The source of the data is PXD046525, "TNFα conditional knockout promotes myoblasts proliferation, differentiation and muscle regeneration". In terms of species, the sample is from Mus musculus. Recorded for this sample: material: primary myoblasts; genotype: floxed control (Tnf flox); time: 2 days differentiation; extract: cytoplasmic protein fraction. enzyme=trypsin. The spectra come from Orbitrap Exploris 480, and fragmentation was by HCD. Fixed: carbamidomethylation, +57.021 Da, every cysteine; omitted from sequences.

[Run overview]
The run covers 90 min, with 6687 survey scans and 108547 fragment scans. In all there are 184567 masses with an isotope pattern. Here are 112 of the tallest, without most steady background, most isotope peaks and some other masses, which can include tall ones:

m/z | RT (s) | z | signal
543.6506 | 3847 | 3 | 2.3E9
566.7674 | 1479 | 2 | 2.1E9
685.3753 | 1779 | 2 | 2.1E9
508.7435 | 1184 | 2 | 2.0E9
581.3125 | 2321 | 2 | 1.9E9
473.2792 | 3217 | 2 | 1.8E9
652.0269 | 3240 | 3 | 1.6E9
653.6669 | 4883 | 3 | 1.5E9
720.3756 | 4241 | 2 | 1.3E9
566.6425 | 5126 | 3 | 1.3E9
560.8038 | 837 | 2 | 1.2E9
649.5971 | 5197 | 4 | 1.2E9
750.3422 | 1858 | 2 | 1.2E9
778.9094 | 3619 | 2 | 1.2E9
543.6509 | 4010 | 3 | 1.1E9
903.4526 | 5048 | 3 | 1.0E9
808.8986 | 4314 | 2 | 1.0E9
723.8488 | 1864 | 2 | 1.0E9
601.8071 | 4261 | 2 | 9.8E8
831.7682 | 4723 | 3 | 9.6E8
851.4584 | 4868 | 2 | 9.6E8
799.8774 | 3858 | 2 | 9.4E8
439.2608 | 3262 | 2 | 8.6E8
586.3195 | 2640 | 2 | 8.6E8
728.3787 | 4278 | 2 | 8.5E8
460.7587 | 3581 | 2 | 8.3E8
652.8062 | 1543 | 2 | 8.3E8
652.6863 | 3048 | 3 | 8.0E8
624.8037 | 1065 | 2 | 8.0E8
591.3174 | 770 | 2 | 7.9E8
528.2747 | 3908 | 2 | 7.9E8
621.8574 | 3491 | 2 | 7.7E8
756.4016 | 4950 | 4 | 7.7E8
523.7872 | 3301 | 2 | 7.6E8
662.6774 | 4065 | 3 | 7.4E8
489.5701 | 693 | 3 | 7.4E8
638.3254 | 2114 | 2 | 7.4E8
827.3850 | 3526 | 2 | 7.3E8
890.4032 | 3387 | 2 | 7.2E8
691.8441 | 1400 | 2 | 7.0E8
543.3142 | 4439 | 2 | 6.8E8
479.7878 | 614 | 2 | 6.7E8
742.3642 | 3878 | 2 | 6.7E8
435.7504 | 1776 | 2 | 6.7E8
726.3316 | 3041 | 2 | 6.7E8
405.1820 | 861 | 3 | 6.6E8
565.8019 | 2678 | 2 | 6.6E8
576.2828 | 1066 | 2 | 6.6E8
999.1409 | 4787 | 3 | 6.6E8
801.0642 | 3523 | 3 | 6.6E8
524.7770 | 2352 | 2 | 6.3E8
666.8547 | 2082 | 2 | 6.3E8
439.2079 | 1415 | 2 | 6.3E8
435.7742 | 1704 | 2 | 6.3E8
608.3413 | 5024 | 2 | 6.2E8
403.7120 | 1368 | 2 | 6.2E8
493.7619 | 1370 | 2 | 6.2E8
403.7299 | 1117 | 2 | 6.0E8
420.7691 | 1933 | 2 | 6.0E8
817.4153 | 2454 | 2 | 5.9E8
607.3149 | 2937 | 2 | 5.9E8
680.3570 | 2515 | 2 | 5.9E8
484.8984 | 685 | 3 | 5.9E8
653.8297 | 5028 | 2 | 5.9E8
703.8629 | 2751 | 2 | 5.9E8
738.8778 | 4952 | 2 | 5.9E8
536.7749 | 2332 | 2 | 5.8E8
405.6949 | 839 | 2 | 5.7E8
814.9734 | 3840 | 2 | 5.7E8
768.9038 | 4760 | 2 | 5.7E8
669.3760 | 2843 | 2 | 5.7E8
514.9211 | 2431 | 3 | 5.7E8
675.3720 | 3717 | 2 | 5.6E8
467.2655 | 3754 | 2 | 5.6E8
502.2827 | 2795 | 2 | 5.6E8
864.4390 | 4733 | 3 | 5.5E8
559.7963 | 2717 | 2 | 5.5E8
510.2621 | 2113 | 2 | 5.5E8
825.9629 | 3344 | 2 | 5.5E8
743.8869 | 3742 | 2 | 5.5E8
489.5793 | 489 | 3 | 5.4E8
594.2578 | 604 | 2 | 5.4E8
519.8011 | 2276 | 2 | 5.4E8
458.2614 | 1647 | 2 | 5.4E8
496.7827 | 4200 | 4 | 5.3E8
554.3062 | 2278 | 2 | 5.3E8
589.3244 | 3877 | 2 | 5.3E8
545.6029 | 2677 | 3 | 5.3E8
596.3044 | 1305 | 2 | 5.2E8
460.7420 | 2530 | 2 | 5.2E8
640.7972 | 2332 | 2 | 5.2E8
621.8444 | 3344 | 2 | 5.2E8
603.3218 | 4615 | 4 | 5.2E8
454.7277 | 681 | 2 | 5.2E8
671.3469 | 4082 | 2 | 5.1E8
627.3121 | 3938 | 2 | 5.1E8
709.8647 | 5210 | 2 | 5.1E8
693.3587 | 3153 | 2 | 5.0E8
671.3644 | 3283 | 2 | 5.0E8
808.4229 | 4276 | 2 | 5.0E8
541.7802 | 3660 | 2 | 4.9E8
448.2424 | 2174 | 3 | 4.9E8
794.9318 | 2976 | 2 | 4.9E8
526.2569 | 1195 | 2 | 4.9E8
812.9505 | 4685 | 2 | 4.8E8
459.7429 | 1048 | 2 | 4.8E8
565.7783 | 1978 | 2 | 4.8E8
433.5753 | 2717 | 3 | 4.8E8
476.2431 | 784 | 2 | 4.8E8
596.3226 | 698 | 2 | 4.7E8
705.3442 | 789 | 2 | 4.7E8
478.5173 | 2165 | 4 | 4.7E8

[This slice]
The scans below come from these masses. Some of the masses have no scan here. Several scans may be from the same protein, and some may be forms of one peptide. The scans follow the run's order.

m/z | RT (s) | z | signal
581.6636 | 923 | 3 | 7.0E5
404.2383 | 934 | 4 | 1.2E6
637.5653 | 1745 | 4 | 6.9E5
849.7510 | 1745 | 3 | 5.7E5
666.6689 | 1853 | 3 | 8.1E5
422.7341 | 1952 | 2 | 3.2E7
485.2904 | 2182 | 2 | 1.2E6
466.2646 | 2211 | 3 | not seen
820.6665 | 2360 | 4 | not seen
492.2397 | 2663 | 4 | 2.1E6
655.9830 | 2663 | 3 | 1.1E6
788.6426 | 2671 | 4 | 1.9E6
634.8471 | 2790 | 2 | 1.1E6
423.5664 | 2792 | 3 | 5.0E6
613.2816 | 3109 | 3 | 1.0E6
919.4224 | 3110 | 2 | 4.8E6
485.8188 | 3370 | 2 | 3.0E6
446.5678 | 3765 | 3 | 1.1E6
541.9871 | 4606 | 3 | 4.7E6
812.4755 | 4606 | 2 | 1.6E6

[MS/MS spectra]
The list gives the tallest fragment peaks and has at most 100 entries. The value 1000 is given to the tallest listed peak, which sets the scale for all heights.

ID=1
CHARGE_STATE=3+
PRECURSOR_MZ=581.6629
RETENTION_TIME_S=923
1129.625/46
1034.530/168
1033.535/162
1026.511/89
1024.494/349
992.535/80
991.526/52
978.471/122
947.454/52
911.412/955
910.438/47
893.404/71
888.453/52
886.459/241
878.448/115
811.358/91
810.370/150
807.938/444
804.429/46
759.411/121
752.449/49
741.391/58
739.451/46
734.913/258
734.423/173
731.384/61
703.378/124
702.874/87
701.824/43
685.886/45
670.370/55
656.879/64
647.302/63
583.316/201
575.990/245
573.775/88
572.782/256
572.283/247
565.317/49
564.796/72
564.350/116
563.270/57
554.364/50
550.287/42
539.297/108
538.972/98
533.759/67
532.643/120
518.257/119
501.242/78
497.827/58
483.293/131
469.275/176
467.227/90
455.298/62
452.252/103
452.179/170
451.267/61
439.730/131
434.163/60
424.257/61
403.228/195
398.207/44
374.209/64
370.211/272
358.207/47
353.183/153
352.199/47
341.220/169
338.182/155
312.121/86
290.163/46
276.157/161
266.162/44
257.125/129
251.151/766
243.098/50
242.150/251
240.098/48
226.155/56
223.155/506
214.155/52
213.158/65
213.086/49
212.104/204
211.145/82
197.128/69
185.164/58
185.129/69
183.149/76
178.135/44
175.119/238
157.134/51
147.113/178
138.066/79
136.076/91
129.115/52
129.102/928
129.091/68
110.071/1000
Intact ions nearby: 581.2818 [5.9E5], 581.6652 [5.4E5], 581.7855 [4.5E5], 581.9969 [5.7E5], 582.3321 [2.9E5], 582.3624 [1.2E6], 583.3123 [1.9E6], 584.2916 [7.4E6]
Matched peaks:
y2 276.157
y6 741.391
y7 878.448
y7²⁺ 439.730
y8 991.526
y9²⁺ 564.796
y11²⁺ 702.874
y12²⁺ 759.411
y13²⁺ 807.938
b2 226.155
b6 752.449
b12²⁺ 734.423
b7-H2O²⁺ 424.257
b11-H2O²⁺ 656.879
p-NH3³⁺ 575.990
internal SLH 338.182
internal PLY 374.209
immonium H 110.071
immonium Y 136.076
y11²⁺ 13C 703.378
Proposed sequence: KPLYLHLHQSLHKE
Assignment confidence: very high, 99%
From: Axin interactor, dorsalization-associated protein (Aida, Q8C4Q6)
Probably co-isolated: KFAELQSPNK/2 at m/z 581.32, with y1 147.113, y3 358.207, b7 804.429, y8 886.459, y9 1033.535

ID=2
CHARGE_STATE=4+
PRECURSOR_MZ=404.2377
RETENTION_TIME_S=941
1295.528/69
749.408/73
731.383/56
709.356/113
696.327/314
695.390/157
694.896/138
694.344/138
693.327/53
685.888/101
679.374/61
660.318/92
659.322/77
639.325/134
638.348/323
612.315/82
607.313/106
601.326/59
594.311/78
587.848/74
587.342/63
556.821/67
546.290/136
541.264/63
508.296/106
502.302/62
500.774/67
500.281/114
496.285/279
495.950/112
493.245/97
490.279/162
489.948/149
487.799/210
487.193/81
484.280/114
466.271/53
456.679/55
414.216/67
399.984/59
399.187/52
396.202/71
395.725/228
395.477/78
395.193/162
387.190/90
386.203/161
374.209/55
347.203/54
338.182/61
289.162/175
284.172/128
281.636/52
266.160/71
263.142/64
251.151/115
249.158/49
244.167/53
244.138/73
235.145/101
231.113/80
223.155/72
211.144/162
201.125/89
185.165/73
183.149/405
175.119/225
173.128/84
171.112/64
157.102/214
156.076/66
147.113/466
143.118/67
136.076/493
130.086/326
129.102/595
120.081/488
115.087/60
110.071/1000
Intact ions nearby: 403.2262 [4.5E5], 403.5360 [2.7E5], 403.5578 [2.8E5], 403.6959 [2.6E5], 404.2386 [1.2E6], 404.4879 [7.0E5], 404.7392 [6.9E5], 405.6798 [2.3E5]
Compared with scan 1, the neutral mass is about 129.05 Da lighter. Shifted by that mass, divided by the ion's charge: scan 1's y2 to 147.113 (y1 here), y7 to 749.408 (y6 here), y9²⁺ to 500.281 (y8²⁺ here), y11²⁺ to 638.348 (y10²⁺ here), y12²⁺ to 694.896 (y11²⁺ here).
Matched peaks:
y1 147.113
y2 284.172
y6 749.408
y8²⁺ 500.281
y9²⁺ 556.821
y10²⁺ 638.348
y11²⁺ 694.896
y12³⁺ 495.950
b4 502.302
b12³⁺ 489.948
y1-H2O 129.102
y1-NH3 130.086
y2-H2O 266.160
y4-H2O 466.271
y11-H2O²⁺ 685.888
p-NH3⁴⁺ 399.984
internal SLH 338.182
internal PLY 374.209
internal YLH 414.216
immonium H 110.071
immonium Y 136.076
b12³⁺ 13C 490.279
Proposed sequence: KPLYLHLHQSLHK
Assignment confidence: very high, 99%
From: Axin interactor, dorsalization-associated protein (Aida, Q8C4Q6)

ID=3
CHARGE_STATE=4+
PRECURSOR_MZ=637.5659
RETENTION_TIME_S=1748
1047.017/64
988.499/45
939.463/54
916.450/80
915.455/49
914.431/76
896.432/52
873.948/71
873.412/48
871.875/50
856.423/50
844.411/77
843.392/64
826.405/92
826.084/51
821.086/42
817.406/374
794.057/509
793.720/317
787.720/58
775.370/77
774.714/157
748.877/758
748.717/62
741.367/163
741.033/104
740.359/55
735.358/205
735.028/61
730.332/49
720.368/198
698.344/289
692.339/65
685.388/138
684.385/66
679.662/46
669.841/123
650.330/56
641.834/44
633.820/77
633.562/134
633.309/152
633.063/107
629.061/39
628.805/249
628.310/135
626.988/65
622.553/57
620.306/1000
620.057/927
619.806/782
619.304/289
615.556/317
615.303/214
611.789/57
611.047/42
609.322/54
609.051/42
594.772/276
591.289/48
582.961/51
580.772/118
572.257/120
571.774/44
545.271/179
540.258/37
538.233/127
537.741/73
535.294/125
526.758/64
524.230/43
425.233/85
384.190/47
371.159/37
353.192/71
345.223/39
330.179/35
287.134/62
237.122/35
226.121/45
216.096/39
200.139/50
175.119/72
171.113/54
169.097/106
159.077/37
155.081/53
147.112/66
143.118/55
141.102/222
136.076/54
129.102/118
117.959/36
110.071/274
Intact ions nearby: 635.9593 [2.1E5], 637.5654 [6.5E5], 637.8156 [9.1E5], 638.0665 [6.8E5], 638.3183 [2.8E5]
Matched peaks:
y1 175.119
y3 345.223
y9²⁺ 535.294
y12²⁺ 669.841
y13²⁺ 720.368
y14²⁺ 748.877
y15²⁺ 817.406
y15³⁺ 545.271
y16²⁺ 873.948
y16³⁺ 582.961
y17²⁺ 939.463
y18³⁺ 650.330
y20²⁺ 1047.017
y20³⁺ 698.344
y21³⁺ 741.033
y22³⁺ 774.714
y23³⁺ 793.720
y24³⁺ 826.084
y24⁴⁺ 619.806
b2 169.097
b3 226.121
b10 914.431
y14-NH3²⁺ 740.359
b10-H2O 896.432
a2 141.102
p-H2O⁴⁺ 633.063
p-NH3⁴⁺ 633.309
internal GSA 216.096
internal GTQ 287.134
internal TGPD 371.159
internal PGTQ 384.190
immonium H 110.071
y24⁴⁺ 13C 620.057
y24⁴⁺ 13C2 620.306
p-NH3⁴⁺ 13C 633.562
y21³⁺ 13C 741.367
y23³⁺ 13C 794.057
Proposed sequence: APGTQGSAMLHGTGPDNVERPEVAR
Assignment confidence: very high, 99%
From: Rho guanine nucleotide exchange factor 18 (Arhgef18, Q6P9R4)

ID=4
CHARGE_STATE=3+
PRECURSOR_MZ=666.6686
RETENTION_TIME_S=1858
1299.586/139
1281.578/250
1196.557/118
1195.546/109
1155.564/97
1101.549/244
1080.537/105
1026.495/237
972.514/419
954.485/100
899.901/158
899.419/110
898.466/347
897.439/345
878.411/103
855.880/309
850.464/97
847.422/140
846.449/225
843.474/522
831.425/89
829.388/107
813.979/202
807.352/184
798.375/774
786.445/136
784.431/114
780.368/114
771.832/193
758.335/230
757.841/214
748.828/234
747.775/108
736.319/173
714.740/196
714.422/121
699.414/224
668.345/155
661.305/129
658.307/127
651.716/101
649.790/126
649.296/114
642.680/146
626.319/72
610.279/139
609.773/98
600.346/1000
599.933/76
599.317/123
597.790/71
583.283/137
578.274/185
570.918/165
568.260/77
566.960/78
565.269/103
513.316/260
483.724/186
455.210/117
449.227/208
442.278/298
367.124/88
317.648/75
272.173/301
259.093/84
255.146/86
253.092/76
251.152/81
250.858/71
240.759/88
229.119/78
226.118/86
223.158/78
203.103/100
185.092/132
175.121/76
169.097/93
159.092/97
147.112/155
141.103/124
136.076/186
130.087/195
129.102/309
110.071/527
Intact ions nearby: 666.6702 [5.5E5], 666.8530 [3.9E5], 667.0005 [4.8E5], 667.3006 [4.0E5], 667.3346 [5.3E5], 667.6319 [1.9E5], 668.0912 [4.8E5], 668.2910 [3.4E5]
Matched peaks:
y1 175.121
y2 272.173
y4 442.278
y5 513.316
y6 600.346
y7 699.414
y8 786.445
y9 843.474
y10 972.514
y11 1101.549
b2 251.152
b6 583.283
b8 798.375
b9 897.439
b9²⁺ 449.227
b10 1026.495
b11²⁺ 578.274
b13 1299.586
y2-NH3 255.146
y10-H2O 954.485
b6-H2O 565.269
b8-H2O 780.368
b12-NH3 1195.546
b13-H2O 1281.578
a2 223.158
internal VE 229.119
internal EE 259.093
immonium H 110.071
b12-NH3 13C 1196.557
Proposed sequence: HLGSTSSQVEEGSVSAGLPR
Assignment confidence: very high, 99%
From: Rho guanine nucleotide exchange factor 18 (Arhgef18, Q6P9R4)

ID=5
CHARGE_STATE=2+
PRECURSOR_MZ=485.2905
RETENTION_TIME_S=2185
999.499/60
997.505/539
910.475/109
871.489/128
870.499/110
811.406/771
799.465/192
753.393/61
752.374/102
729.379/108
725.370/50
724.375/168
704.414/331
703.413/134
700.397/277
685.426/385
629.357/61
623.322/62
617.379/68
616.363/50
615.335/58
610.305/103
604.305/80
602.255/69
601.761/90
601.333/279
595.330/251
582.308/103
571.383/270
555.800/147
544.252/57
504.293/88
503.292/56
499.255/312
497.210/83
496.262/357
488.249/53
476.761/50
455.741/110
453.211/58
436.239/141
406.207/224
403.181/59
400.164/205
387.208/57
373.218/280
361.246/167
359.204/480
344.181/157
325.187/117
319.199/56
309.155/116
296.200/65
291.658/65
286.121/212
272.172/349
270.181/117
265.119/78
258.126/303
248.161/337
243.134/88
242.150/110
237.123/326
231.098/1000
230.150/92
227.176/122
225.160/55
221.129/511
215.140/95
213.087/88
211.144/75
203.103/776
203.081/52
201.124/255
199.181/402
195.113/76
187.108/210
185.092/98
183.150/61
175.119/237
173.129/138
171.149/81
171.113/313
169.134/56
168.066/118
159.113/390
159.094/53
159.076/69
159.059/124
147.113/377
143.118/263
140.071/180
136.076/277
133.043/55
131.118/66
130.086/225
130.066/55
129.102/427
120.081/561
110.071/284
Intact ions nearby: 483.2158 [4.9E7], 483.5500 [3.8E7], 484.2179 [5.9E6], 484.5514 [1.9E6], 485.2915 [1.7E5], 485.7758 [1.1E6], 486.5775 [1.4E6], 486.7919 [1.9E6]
Matched peaks:
y1 147.113
y3 361.246
y5 571.383
y6 685.426
y7 799.465
y8 870.499
b2 171.113
y1-H2O 129.102
y1-NH3 130.086
a2 143.118
Proposed sequence: VANNPLTIK
Assignment confidence: high, 85%
From: Protein FAM222B (Fam222b, Q6P539)

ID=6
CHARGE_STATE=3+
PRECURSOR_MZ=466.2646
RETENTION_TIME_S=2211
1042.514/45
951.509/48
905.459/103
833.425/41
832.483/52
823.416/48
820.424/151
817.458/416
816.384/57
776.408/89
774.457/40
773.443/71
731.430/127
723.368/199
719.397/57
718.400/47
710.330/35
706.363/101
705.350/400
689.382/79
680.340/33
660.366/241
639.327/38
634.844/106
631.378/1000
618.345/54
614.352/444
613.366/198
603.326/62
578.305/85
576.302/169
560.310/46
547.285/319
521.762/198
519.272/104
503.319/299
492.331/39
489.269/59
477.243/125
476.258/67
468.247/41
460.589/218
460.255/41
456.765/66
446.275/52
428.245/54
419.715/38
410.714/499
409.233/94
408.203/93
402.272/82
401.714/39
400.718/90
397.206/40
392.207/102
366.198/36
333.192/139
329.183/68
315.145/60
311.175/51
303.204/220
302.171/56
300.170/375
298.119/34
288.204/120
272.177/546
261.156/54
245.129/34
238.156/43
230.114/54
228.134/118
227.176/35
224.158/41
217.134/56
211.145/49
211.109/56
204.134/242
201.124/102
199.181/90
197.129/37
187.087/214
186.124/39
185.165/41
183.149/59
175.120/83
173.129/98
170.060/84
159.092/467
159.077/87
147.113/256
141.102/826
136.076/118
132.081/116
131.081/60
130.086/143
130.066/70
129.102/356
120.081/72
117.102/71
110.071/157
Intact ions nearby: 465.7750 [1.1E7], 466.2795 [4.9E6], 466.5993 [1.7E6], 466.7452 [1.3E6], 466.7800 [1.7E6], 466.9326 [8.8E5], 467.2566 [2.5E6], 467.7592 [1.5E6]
Matched peaks:
y1 147.113
y2 333.192
y3 446.275
y5 719.397
y6 776.408
y7 905.459
y8 1042.514
y8²⁺ 521.762
y9²⁺ 578.305
y10²⁺ 634.844
b4 492.331
b7²⁺ 419.715
b8 951.509
b8²⁺ 476.258
y1-H2O 129.102
y1-NH3 130.086
b4-NH3²⁺ 238.156
b7-H2O 820.424
b7-H2O²⁺ 410.714
p-H2O³⁺ 460.255
p-NH3³⁺ 460.589
immonium H 110.071
immonium W 159.092
Proposed sequence: KLIHEGCLLWK
Assignment confidence: very high, 99%
From: Rho guanine nucleotide exchange factor 2 (Arhgef2, Q60875)
Probably co-isolated: LWQTVVGK/2 at m/z 465.77, with y2 204.134, b2 300.170, y3 303.204, y4 402.272, y5 503.319, y6 631.378, y7 817.458

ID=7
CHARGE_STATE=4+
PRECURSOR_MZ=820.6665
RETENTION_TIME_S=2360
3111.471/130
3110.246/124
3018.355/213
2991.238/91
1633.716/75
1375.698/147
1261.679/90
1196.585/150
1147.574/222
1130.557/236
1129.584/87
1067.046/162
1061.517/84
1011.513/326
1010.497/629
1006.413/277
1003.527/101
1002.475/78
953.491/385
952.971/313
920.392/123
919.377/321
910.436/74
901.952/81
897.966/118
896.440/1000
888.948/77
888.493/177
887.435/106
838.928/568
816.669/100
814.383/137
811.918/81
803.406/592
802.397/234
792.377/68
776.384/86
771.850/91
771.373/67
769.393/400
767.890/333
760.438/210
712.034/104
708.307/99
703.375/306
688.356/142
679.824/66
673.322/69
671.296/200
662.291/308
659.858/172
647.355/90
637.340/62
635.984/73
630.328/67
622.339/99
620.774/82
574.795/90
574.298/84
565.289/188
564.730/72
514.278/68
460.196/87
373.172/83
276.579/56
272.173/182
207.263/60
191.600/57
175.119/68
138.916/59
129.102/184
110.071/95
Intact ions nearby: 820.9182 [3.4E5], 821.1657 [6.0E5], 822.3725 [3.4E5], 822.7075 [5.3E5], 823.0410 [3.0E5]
Matched peaks:
y1 175.119
y5 514.278
y8 769.393
y12 1261.679
y13²⁺ 659.858
y14²⁺ 703.375
y15²⁺ 767.890
y16²⁺ 803.406
y17²⁺ 838.928
y18²⁺ 896.440
y19²⁺ 952.971
y20²⁺ 1010.497
y21²⁺ 1067.046
y24²⁺ 1196.585
b5 647.355
b6 760.438
b7 888.493
b8 1003.527
b10 1147.574
b10²⁺ 574.298
b12 1375.698
b12²⁺ 688.356
b14²⁺ 802.397
y12-H2O²⁺ 622.339
y18-H2O²⁺ 887.435
b5-NH3 630.328
b10-H2O 1129.584
b10-NH3 1130.557
b10-H2O²⁺ 565.289
b12-NH3²⁺ 679.824
internal DGSL 373.172
immonium H 110.071
b10²⁺ 13C 574.795
Proposed sequence: KIYQNIQDGSLDLDAAESGVQHKPSAPQGGR
Assignment confidence: very high, 99%
From: Ras-related protein Rab-14 (Rab14, Q91V41) (or a close relative)

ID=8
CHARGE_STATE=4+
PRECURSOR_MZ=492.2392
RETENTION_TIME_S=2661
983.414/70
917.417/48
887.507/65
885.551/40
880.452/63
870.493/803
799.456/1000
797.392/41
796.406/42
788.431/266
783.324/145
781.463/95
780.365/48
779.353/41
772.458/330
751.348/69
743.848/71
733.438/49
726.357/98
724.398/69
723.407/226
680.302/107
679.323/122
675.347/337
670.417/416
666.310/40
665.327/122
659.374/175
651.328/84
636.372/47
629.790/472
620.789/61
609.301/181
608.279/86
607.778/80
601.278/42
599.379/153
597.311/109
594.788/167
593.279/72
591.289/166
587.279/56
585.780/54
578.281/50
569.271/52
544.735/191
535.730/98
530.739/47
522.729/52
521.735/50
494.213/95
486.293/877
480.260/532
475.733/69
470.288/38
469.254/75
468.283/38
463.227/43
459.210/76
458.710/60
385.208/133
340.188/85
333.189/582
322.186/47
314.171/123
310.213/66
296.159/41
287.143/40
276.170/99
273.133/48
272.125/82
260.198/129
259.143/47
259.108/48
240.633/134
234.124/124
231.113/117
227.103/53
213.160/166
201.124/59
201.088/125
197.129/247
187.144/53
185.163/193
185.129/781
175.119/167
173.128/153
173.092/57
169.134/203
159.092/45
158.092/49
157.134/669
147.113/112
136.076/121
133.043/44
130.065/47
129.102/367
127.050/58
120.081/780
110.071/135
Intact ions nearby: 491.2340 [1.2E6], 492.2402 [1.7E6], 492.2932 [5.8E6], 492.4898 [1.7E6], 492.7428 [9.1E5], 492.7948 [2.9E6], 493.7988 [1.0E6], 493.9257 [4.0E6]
Matched peaks:
y1 175.119
y3 333.189
y4 480.260
y4²⁺ 240.633
y5 609.301
y14²⁺ 780.365
b2 276.170
b5 593.279
b8²⁺ 494.213
b9²⁺ 544.735
b10²⁺ 601.278
b11²⁺ 629.790
b12²⁺ 679.323
b13²⁺ 743.848
y1-NH3 158.092
y4-NH3 463.227
y5-H2O 591.289
b2-NH3 259.143
b4-NH3²⁺ 231.113
b9-H2O²⁺ 535.730
b11-H2O²⁺ 620.789
immonium H 110.071
immonium F 120.081
immonium C(cam) 133.043
Proposed sequence: KFMADCPHTIGVEFGTR
Assignment confidence: very high, 99%
From: Ras-related protein Rab-14 (Rab14, Q91V41)

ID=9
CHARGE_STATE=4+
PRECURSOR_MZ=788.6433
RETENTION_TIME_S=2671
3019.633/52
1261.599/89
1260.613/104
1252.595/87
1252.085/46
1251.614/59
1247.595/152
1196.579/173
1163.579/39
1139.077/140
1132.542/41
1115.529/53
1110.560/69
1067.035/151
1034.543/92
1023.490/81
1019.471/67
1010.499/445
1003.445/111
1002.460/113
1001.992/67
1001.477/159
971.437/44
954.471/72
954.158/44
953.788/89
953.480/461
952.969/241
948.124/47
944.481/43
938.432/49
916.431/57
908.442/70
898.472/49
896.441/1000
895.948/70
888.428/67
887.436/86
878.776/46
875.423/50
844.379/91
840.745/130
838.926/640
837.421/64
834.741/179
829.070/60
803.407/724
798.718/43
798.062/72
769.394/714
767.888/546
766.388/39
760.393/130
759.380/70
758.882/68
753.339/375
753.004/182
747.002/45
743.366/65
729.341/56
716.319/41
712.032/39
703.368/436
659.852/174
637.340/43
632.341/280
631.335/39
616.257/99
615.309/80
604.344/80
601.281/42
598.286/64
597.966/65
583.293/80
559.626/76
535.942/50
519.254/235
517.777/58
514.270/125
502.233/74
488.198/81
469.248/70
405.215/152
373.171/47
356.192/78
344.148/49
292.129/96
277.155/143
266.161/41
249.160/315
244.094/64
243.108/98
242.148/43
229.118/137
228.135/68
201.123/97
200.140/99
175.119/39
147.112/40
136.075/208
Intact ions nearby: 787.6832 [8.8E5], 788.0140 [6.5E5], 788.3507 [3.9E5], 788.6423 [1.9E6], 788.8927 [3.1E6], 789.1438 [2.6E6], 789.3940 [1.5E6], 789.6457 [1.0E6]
Against scan 7, this peptide measures about 128.09 Da lighter. The peaks in common include that scan's y15²⁺, y16²⁺, y17²⁺, y18²⁺, y19²⁺, y20²⁺, y21²⁺ and y24²⁺. Shifted by that mass: that scan's b5 to 519.254 (b4 here), b6 to 632.341 (b5 here), b7 to 760.393 (b6 here), b8 to 875.423 (b7 here), b10 to 1019.471 (b9 here).
Matched peaks:
y1 175.119
y5 514.270
y8 769.394
y10 1034.543
y10²⁺ 517.777
y12²⁺ 631.335
y13²⁺ 659.852
y14²⁺ 703.368
y14³⁺ 469.248
y15²⁺ 767.888
y16²⁺ 803.407
y16³⁺ 535.942
y17²⁺ 838.926
y17³⁺ 559.626
y18²⁺ 896.441
y18³⁺ 597.966
y19²⁺ 952.969
y20²⁺ 1010.499
y21²⁺ 1067.035
y22²⁺ 1110.560
y23²⁺ 1139.077
y24²⁺ 1196.579
y24³⁺ 798.062
y25²⁺ 1260.613
y25³⁺ 840.745
b2 277.155
b3 405.215
b4 519.254
b5 632.341
b6 760.393
b7 875.423
b9 1019.471
b10 1132.542
b11 1247.595
y15-H2O²⁺ 758.882
y15-NH3²⁺ 759.380
y18-H2O²⁺ 887.436
y19-NH3²⁺ 944.481
y20-NH3²⁺ 1001.992
y25-H2O²⁺ 1251.614
y25-NH3²⁺ 1252.085
b4-NH3 502.233
b5-NH3 615.309
b6-NH3 743.366
b9-H2O 1001.477
b9-NH3 1002.460
b10-NH3 1115.529
a2 249.160
a5 604.344
internal NI-CO 200.140
internal SL 201.123
internal NI 228.135
internal LD 229.118
internal IQ 242.148
internal QN 243.108
internal QD 244.094
internal HK 266.161
internal YQ 292.129
internal DLD 344.148
internal QNI 356.192
internal DGSL 373.171
immonium Y 136.075
y25-NH3²⁺ 13C 1252.595
Proposed sequence: IYQNIQDGSLDLDAAESGVQHKPSAPQGGR
Assignment confidence: very high, 99%
From: Ras-related protein Rab-14 (Rab14, Q91V41) (or a close relative)

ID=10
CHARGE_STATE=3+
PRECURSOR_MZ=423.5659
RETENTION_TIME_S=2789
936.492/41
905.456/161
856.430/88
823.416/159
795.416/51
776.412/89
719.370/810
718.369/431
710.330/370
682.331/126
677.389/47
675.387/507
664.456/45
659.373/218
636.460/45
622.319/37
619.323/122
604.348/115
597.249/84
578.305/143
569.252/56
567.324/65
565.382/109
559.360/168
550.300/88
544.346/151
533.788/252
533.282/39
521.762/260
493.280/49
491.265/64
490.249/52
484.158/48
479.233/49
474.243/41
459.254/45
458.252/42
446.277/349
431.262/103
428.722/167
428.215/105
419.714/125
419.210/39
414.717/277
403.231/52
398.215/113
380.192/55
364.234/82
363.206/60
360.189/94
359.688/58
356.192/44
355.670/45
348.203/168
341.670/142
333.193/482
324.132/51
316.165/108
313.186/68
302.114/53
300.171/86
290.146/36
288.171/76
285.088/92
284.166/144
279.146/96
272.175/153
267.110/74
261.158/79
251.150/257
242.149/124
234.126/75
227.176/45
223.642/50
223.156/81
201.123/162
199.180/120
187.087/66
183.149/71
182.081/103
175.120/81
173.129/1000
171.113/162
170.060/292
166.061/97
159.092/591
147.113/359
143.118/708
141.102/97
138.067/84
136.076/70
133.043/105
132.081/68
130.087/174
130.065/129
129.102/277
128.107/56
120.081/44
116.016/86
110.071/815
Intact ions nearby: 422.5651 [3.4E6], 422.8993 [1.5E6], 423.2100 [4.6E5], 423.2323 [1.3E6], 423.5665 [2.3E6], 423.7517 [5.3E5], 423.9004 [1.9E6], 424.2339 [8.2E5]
Compared with scan 6, this peptide measures about 128.10 Da lighter. Shared peaks include scan 6's y1, y2, y3, y6, y7, y8²⁺ and y9²⁺. Moved by the same mass, divided by the ion's charge: scan 6's b4 to 364.234 (b3 here), b7²⁺ to 355.670 (b6²⁺ here), b8 to 823.416 (b7 here).
Matched peaks:
y1 147.113
y2 333.193
y3 446.277
y3²⁺ 223.642
y4 559.360
y6 776.412
y7 905.456
y8²⁺ 521.762
y9²⁺ 578.305
b2 227.176
b3 364.234
b4 493.280
b5 550.300
b6 710.330
b6²⁺ 355.670
b7 823.416
b8 936.492
y1-H2O 129.102
y1-NH3 130.087
y2-NH3 316.165
y6-NH3²⁺ 380.192
a2 199.180
a6 682.331
a7 795.416
internal HEG 324.132
internal HEGC 484.158
immonium H 110.071
immonium C(cam) 133.043
immonium W 159.092
Proposed sequence: LIHEGCLLWK
Assignment confidence: very high, 99%
From: Rho guanine nucleotide exchange factor 2 (Arhgef2, Q60875)

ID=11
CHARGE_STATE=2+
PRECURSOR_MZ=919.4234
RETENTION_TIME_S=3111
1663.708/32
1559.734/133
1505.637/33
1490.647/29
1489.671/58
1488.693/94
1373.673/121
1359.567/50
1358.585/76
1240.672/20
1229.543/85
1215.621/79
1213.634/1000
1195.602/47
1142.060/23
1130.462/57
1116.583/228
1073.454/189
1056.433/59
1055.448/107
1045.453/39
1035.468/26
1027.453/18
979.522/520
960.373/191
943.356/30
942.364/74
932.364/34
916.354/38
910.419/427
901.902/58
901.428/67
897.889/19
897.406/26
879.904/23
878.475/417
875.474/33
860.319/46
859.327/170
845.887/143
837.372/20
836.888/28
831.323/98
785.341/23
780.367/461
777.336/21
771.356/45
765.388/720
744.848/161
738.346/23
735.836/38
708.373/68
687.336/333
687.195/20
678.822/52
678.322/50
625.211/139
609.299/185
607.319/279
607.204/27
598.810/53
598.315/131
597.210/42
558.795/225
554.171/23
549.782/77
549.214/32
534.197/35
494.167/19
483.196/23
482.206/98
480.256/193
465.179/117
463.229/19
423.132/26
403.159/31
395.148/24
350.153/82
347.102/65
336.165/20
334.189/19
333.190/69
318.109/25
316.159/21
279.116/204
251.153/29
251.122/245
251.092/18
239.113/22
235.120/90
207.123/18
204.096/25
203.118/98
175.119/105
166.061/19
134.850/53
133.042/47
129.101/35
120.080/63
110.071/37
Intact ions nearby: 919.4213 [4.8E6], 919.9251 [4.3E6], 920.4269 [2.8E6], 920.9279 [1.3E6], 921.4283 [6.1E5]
Against scan 8, this peptide measures about 128.10 Da lighter. Shared peaks include that scan's y1, y3, y4, y5 and y14²⁺. Moved by the same mass: that scan's b5 to 465.179 (b4 here).
Matched peaks:
y1 175.119
y3 333.190
y4 480.256
y5 609.299
y6 708.373
y7 765.388
y8 878.475
y9 979.522
y10 1116.583
y10²⁺ 558.795
y11 1213.634
y11²⁺ 607.319
y12 1373.673
y12²⁺ 687.336
y13 1488.693
y13²⁺ 744.848
y14 1559.734
y14²⁺ 780.367
y15²⁺ 845.887
b2 279.116
b3 350.153
b4 465.179
b5 625.211
b7 859.327
b8 960.373
b9 1073.454
b11 1229.543
b12 1358.585
y3-NH3 316.159
y4-NH3 463.229
y11-H2O²⁺ 598.315
y11-NH3²⁺ 598.810
y12-NH3²⁺ 678.822
y13-H2O²⁺ 735.836
y14-H2O²⁺ 771.356
y15-H2O²⁺ 836.888
y15-NH3²⁺ 837.372
b5-H2O 607.204
b8-H2O 942.364
b9-H2O 1055.448
a2 251.122
a7 831.323
p-H2O²⁺ 910.419
internal PH-CO 207.123
internal PH 235.120
internal HT 239.113
internal PHT 336.165
internal ADC 347.102
internal CPH 395.148
immonium H 110.071
immonium F 120.080
immonium C(cam) 133.042
Proposed sequence: FMADCPHTIGVEFGTR
Assignment confidence: very high, 99%
From: Ras-related protein Rab-14 (Rab14, Q91V41)

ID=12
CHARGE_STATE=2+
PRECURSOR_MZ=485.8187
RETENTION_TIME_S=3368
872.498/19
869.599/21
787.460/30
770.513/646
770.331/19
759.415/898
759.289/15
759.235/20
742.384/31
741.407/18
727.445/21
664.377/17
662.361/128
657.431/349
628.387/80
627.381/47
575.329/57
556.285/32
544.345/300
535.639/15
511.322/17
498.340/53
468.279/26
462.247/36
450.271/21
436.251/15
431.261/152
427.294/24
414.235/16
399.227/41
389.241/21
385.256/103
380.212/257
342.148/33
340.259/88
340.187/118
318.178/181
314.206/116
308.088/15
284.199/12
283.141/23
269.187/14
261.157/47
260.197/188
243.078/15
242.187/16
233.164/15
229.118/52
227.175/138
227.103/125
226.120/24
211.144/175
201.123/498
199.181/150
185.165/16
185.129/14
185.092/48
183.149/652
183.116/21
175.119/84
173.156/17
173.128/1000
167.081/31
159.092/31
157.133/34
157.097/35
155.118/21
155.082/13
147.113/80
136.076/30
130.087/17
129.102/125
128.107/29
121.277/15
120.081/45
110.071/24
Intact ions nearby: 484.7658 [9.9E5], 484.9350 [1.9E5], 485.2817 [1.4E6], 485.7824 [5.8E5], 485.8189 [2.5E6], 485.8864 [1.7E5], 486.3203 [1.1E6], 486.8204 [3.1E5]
Matched peaks:
y1 147.113
y2 261.157
y3 318.178
y4 431.261
y5 544.345
y6 657.431
y7 770.513
b2 201.123
b3 314.206
b4 427.294
y1-H2O 129.102
y1-NH3 130.087
y4-NH3 414.235
b2-H2O 183.116
a2 173.128
internal II-CO 199.181
internal II 227.175
internal LIG 284.199
internal IIL 340.259
Proposed sequence: TVIILIGNK
Assignment confidence: very high, 99%
From: Ras-related protein Rab-14 (Rab14, Q91V41)

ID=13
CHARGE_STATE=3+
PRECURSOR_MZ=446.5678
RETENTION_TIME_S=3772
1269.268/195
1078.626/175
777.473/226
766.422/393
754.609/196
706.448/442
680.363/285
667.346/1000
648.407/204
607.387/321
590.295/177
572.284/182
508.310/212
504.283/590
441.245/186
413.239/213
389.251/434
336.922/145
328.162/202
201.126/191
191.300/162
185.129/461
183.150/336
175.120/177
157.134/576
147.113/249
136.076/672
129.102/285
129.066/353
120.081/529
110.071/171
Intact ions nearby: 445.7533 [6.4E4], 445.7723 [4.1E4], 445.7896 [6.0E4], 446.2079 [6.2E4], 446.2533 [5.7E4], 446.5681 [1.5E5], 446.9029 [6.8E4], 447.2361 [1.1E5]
Matched peaks:
y1 175.120
y3 389.251
y4 504.283
y5 667.346
y6 766.422
b2 129.066
b5 328.162
b6 441.245
b7 572.284
internal AL-CO 157.134
internal AL 185.129
immonium Y 136.076
Proposed sequence: GAAGALMVYDITR
Assignment confidence: very high, 99%
From: Ras-related protein Rab-14 (Rab14, Q91V41)

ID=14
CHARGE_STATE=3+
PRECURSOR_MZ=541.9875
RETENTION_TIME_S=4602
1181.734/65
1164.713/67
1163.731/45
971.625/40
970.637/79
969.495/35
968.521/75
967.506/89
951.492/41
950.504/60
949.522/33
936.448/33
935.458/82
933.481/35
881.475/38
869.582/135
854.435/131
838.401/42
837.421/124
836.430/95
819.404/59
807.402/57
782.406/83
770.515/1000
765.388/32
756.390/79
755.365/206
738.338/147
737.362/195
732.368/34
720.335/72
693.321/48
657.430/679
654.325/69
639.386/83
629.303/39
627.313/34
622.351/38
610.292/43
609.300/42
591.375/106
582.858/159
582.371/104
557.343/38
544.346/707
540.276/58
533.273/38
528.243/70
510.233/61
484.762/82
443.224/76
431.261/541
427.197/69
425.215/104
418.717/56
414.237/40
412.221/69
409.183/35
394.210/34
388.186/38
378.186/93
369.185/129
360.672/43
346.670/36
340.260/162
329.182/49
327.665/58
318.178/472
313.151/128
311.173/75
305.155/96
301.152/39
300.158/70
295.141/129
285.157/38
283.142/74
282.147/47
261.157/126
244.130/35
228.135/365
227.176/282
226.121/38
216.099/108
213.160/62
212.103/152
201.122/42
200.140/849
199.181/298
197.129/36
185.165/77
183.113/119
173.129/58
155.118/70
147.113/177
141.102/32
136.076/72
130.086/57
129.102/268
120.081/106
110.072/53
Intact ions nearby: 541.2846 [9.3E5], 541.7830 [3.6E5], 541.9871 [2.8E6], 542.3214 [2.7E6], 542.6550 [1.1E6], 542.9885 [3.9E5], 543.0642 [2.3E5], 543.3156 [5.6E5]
Against scan 12, the neutral mass is about 653.32 Da heavier. Recurring here: scan 12's y1, y2, y3, y4, y5, y6 and y7. Shifted by that mass: scan 12's b2 to 854.435 (b8 here), b3 to 967.506 (b9 here).
Matched peaks:
y1 147.113
y2 261.157
y3 318.178
y4 431.261
y5 544.346
y6 657.430
y7 770.515
y8 869.582
y9 970.637
y11 1181.734
y11²⁺ 591.375
b2 228.135
b3 329.182
b4 443.224
b5 540.276
b6 654.325
b7 755.365
b8 854.435
b9 967.506
y1-H2O 129.102
y1-NH3 130.086
y2-NH3 244.130
y3-NH3 301.152
y4-NH3 414.237
y11-H2O 1163.731
y11-NH3 1164.713
y11-H2O²⁺ 582.371
y11-NH3²⁺ 582.858
y12-H2O²⁺ 639.386
b3-H2O 311.173
b4-H2O 425.215
b7-H2O 737.362
b7-NH3 738.338
b8-H2O 836.430
b8-NH3 837.421
b9-H2O 949.522
b9-NH3 950.504
a2 200.140
internal TV-CO 173.129
internal TV-H2O 183.113
internal VI-CO 185.165
internal II-CO 199.181
internal TV 201.122
internal NP 212.103
internal VI 213.160
internal TN 216.099
internal II 227.176
internal IGN 285.157
internal TNP-H2O 295.141
internal TNP 313.151
internal IIL 340.260
internal PNTV 412.221
internal TNPN 427.197
Proposed sequence: NLTNPNTVIILIGNK
Assignment confidence: very high, 99%
From: Ras-related protein Rab-14 (Rab14, Q91V41)

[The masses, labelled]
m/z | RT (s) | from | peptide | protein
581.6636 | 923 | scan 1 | KPLYLHLHQSLHKE | Aida
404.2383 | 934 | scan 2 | KPLYLHLHQSLHK | Aida
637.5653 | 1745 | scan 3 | APGTQGSAMLHGTGPDNVERPEVAR | Arhgef18
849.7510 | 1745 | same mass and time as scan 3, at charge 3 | APGTQGSAMLHGTGPDNVERPEVAR | Arhgef18
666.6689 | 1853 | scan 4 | HLGSTSSQVEEGSVSAGLPR | Arhgef18
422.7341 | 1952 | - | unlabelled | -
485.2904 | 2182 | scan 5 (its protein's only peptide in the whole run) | VANNPLTIK | Fam222b (rests on one peptide)
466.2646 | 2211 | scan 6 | KLIHEGCLLWK | Arhgef2
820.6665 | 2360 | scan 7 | KIYQNIQDGSLDLDAAESGVQHKPSAPQGGR | Rab14 (or a close relative)
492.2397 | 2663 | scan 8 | KFMADCPHTIGVEFGTR | Rab14
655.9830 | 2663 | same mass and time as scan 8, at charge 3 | KFMADCPHTIGVEFGTR | Rab14
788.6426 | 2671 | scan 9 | IYQNIQDGSLDLDAAESGVQHKPSAPQGGR | Rab14 (or a close relative)
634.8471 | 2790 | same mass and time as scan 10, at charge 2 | LIHEGCLLWK | Arhgef2
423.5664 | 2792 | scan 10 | LIHEGCLLWK | Arhgef2
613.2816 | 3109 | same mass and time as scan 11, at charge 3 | FMADCPHTIGVEFGTR | Rab14
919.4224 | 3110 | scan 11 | FMADCPHTIGVEFGTR | Rab14
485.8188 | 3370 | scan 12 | TVIILIGNK | Rab14
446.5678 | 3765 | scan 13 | GAAGALMVYDITR | Rab14
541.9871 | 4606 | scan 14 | NLTNPNTVIILIGNK | Rab14
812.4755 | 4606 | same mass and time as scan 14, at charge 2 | NLTNPNTVIILIGNK | Rab14

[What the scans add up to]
- Scans 1 and 2: 2 peptides of Axin interactor, dorsalization-associated protein (Aida, Q8C4Q6). These scans cover residues 292-305 of its 305 residues.
- Scans 3 and 4: 2 peptides of Rho guanine nucleotide exchange factor 18 (Arhgef18, Q6P9R4). These scans cover residues 929-948 and 1222-1246 of its 1405 residues.
- Scans 6 and 10: 2 peptides of Rho guanine nucleotide exchange factor 2 (Arhgef2, Q60875). These scans cover residues 473-483 of its 985 residues.
- Scans 7, 8, 9, 11, 12, 13 and 14: 7 peptides of Ras-related protein Rab-14 (Rab14, Q91V41). These scans cover residues 35-51, 83-95, 111-125 and 171-201 of its 215 residues. 2 of the peptides could also come from a close relative.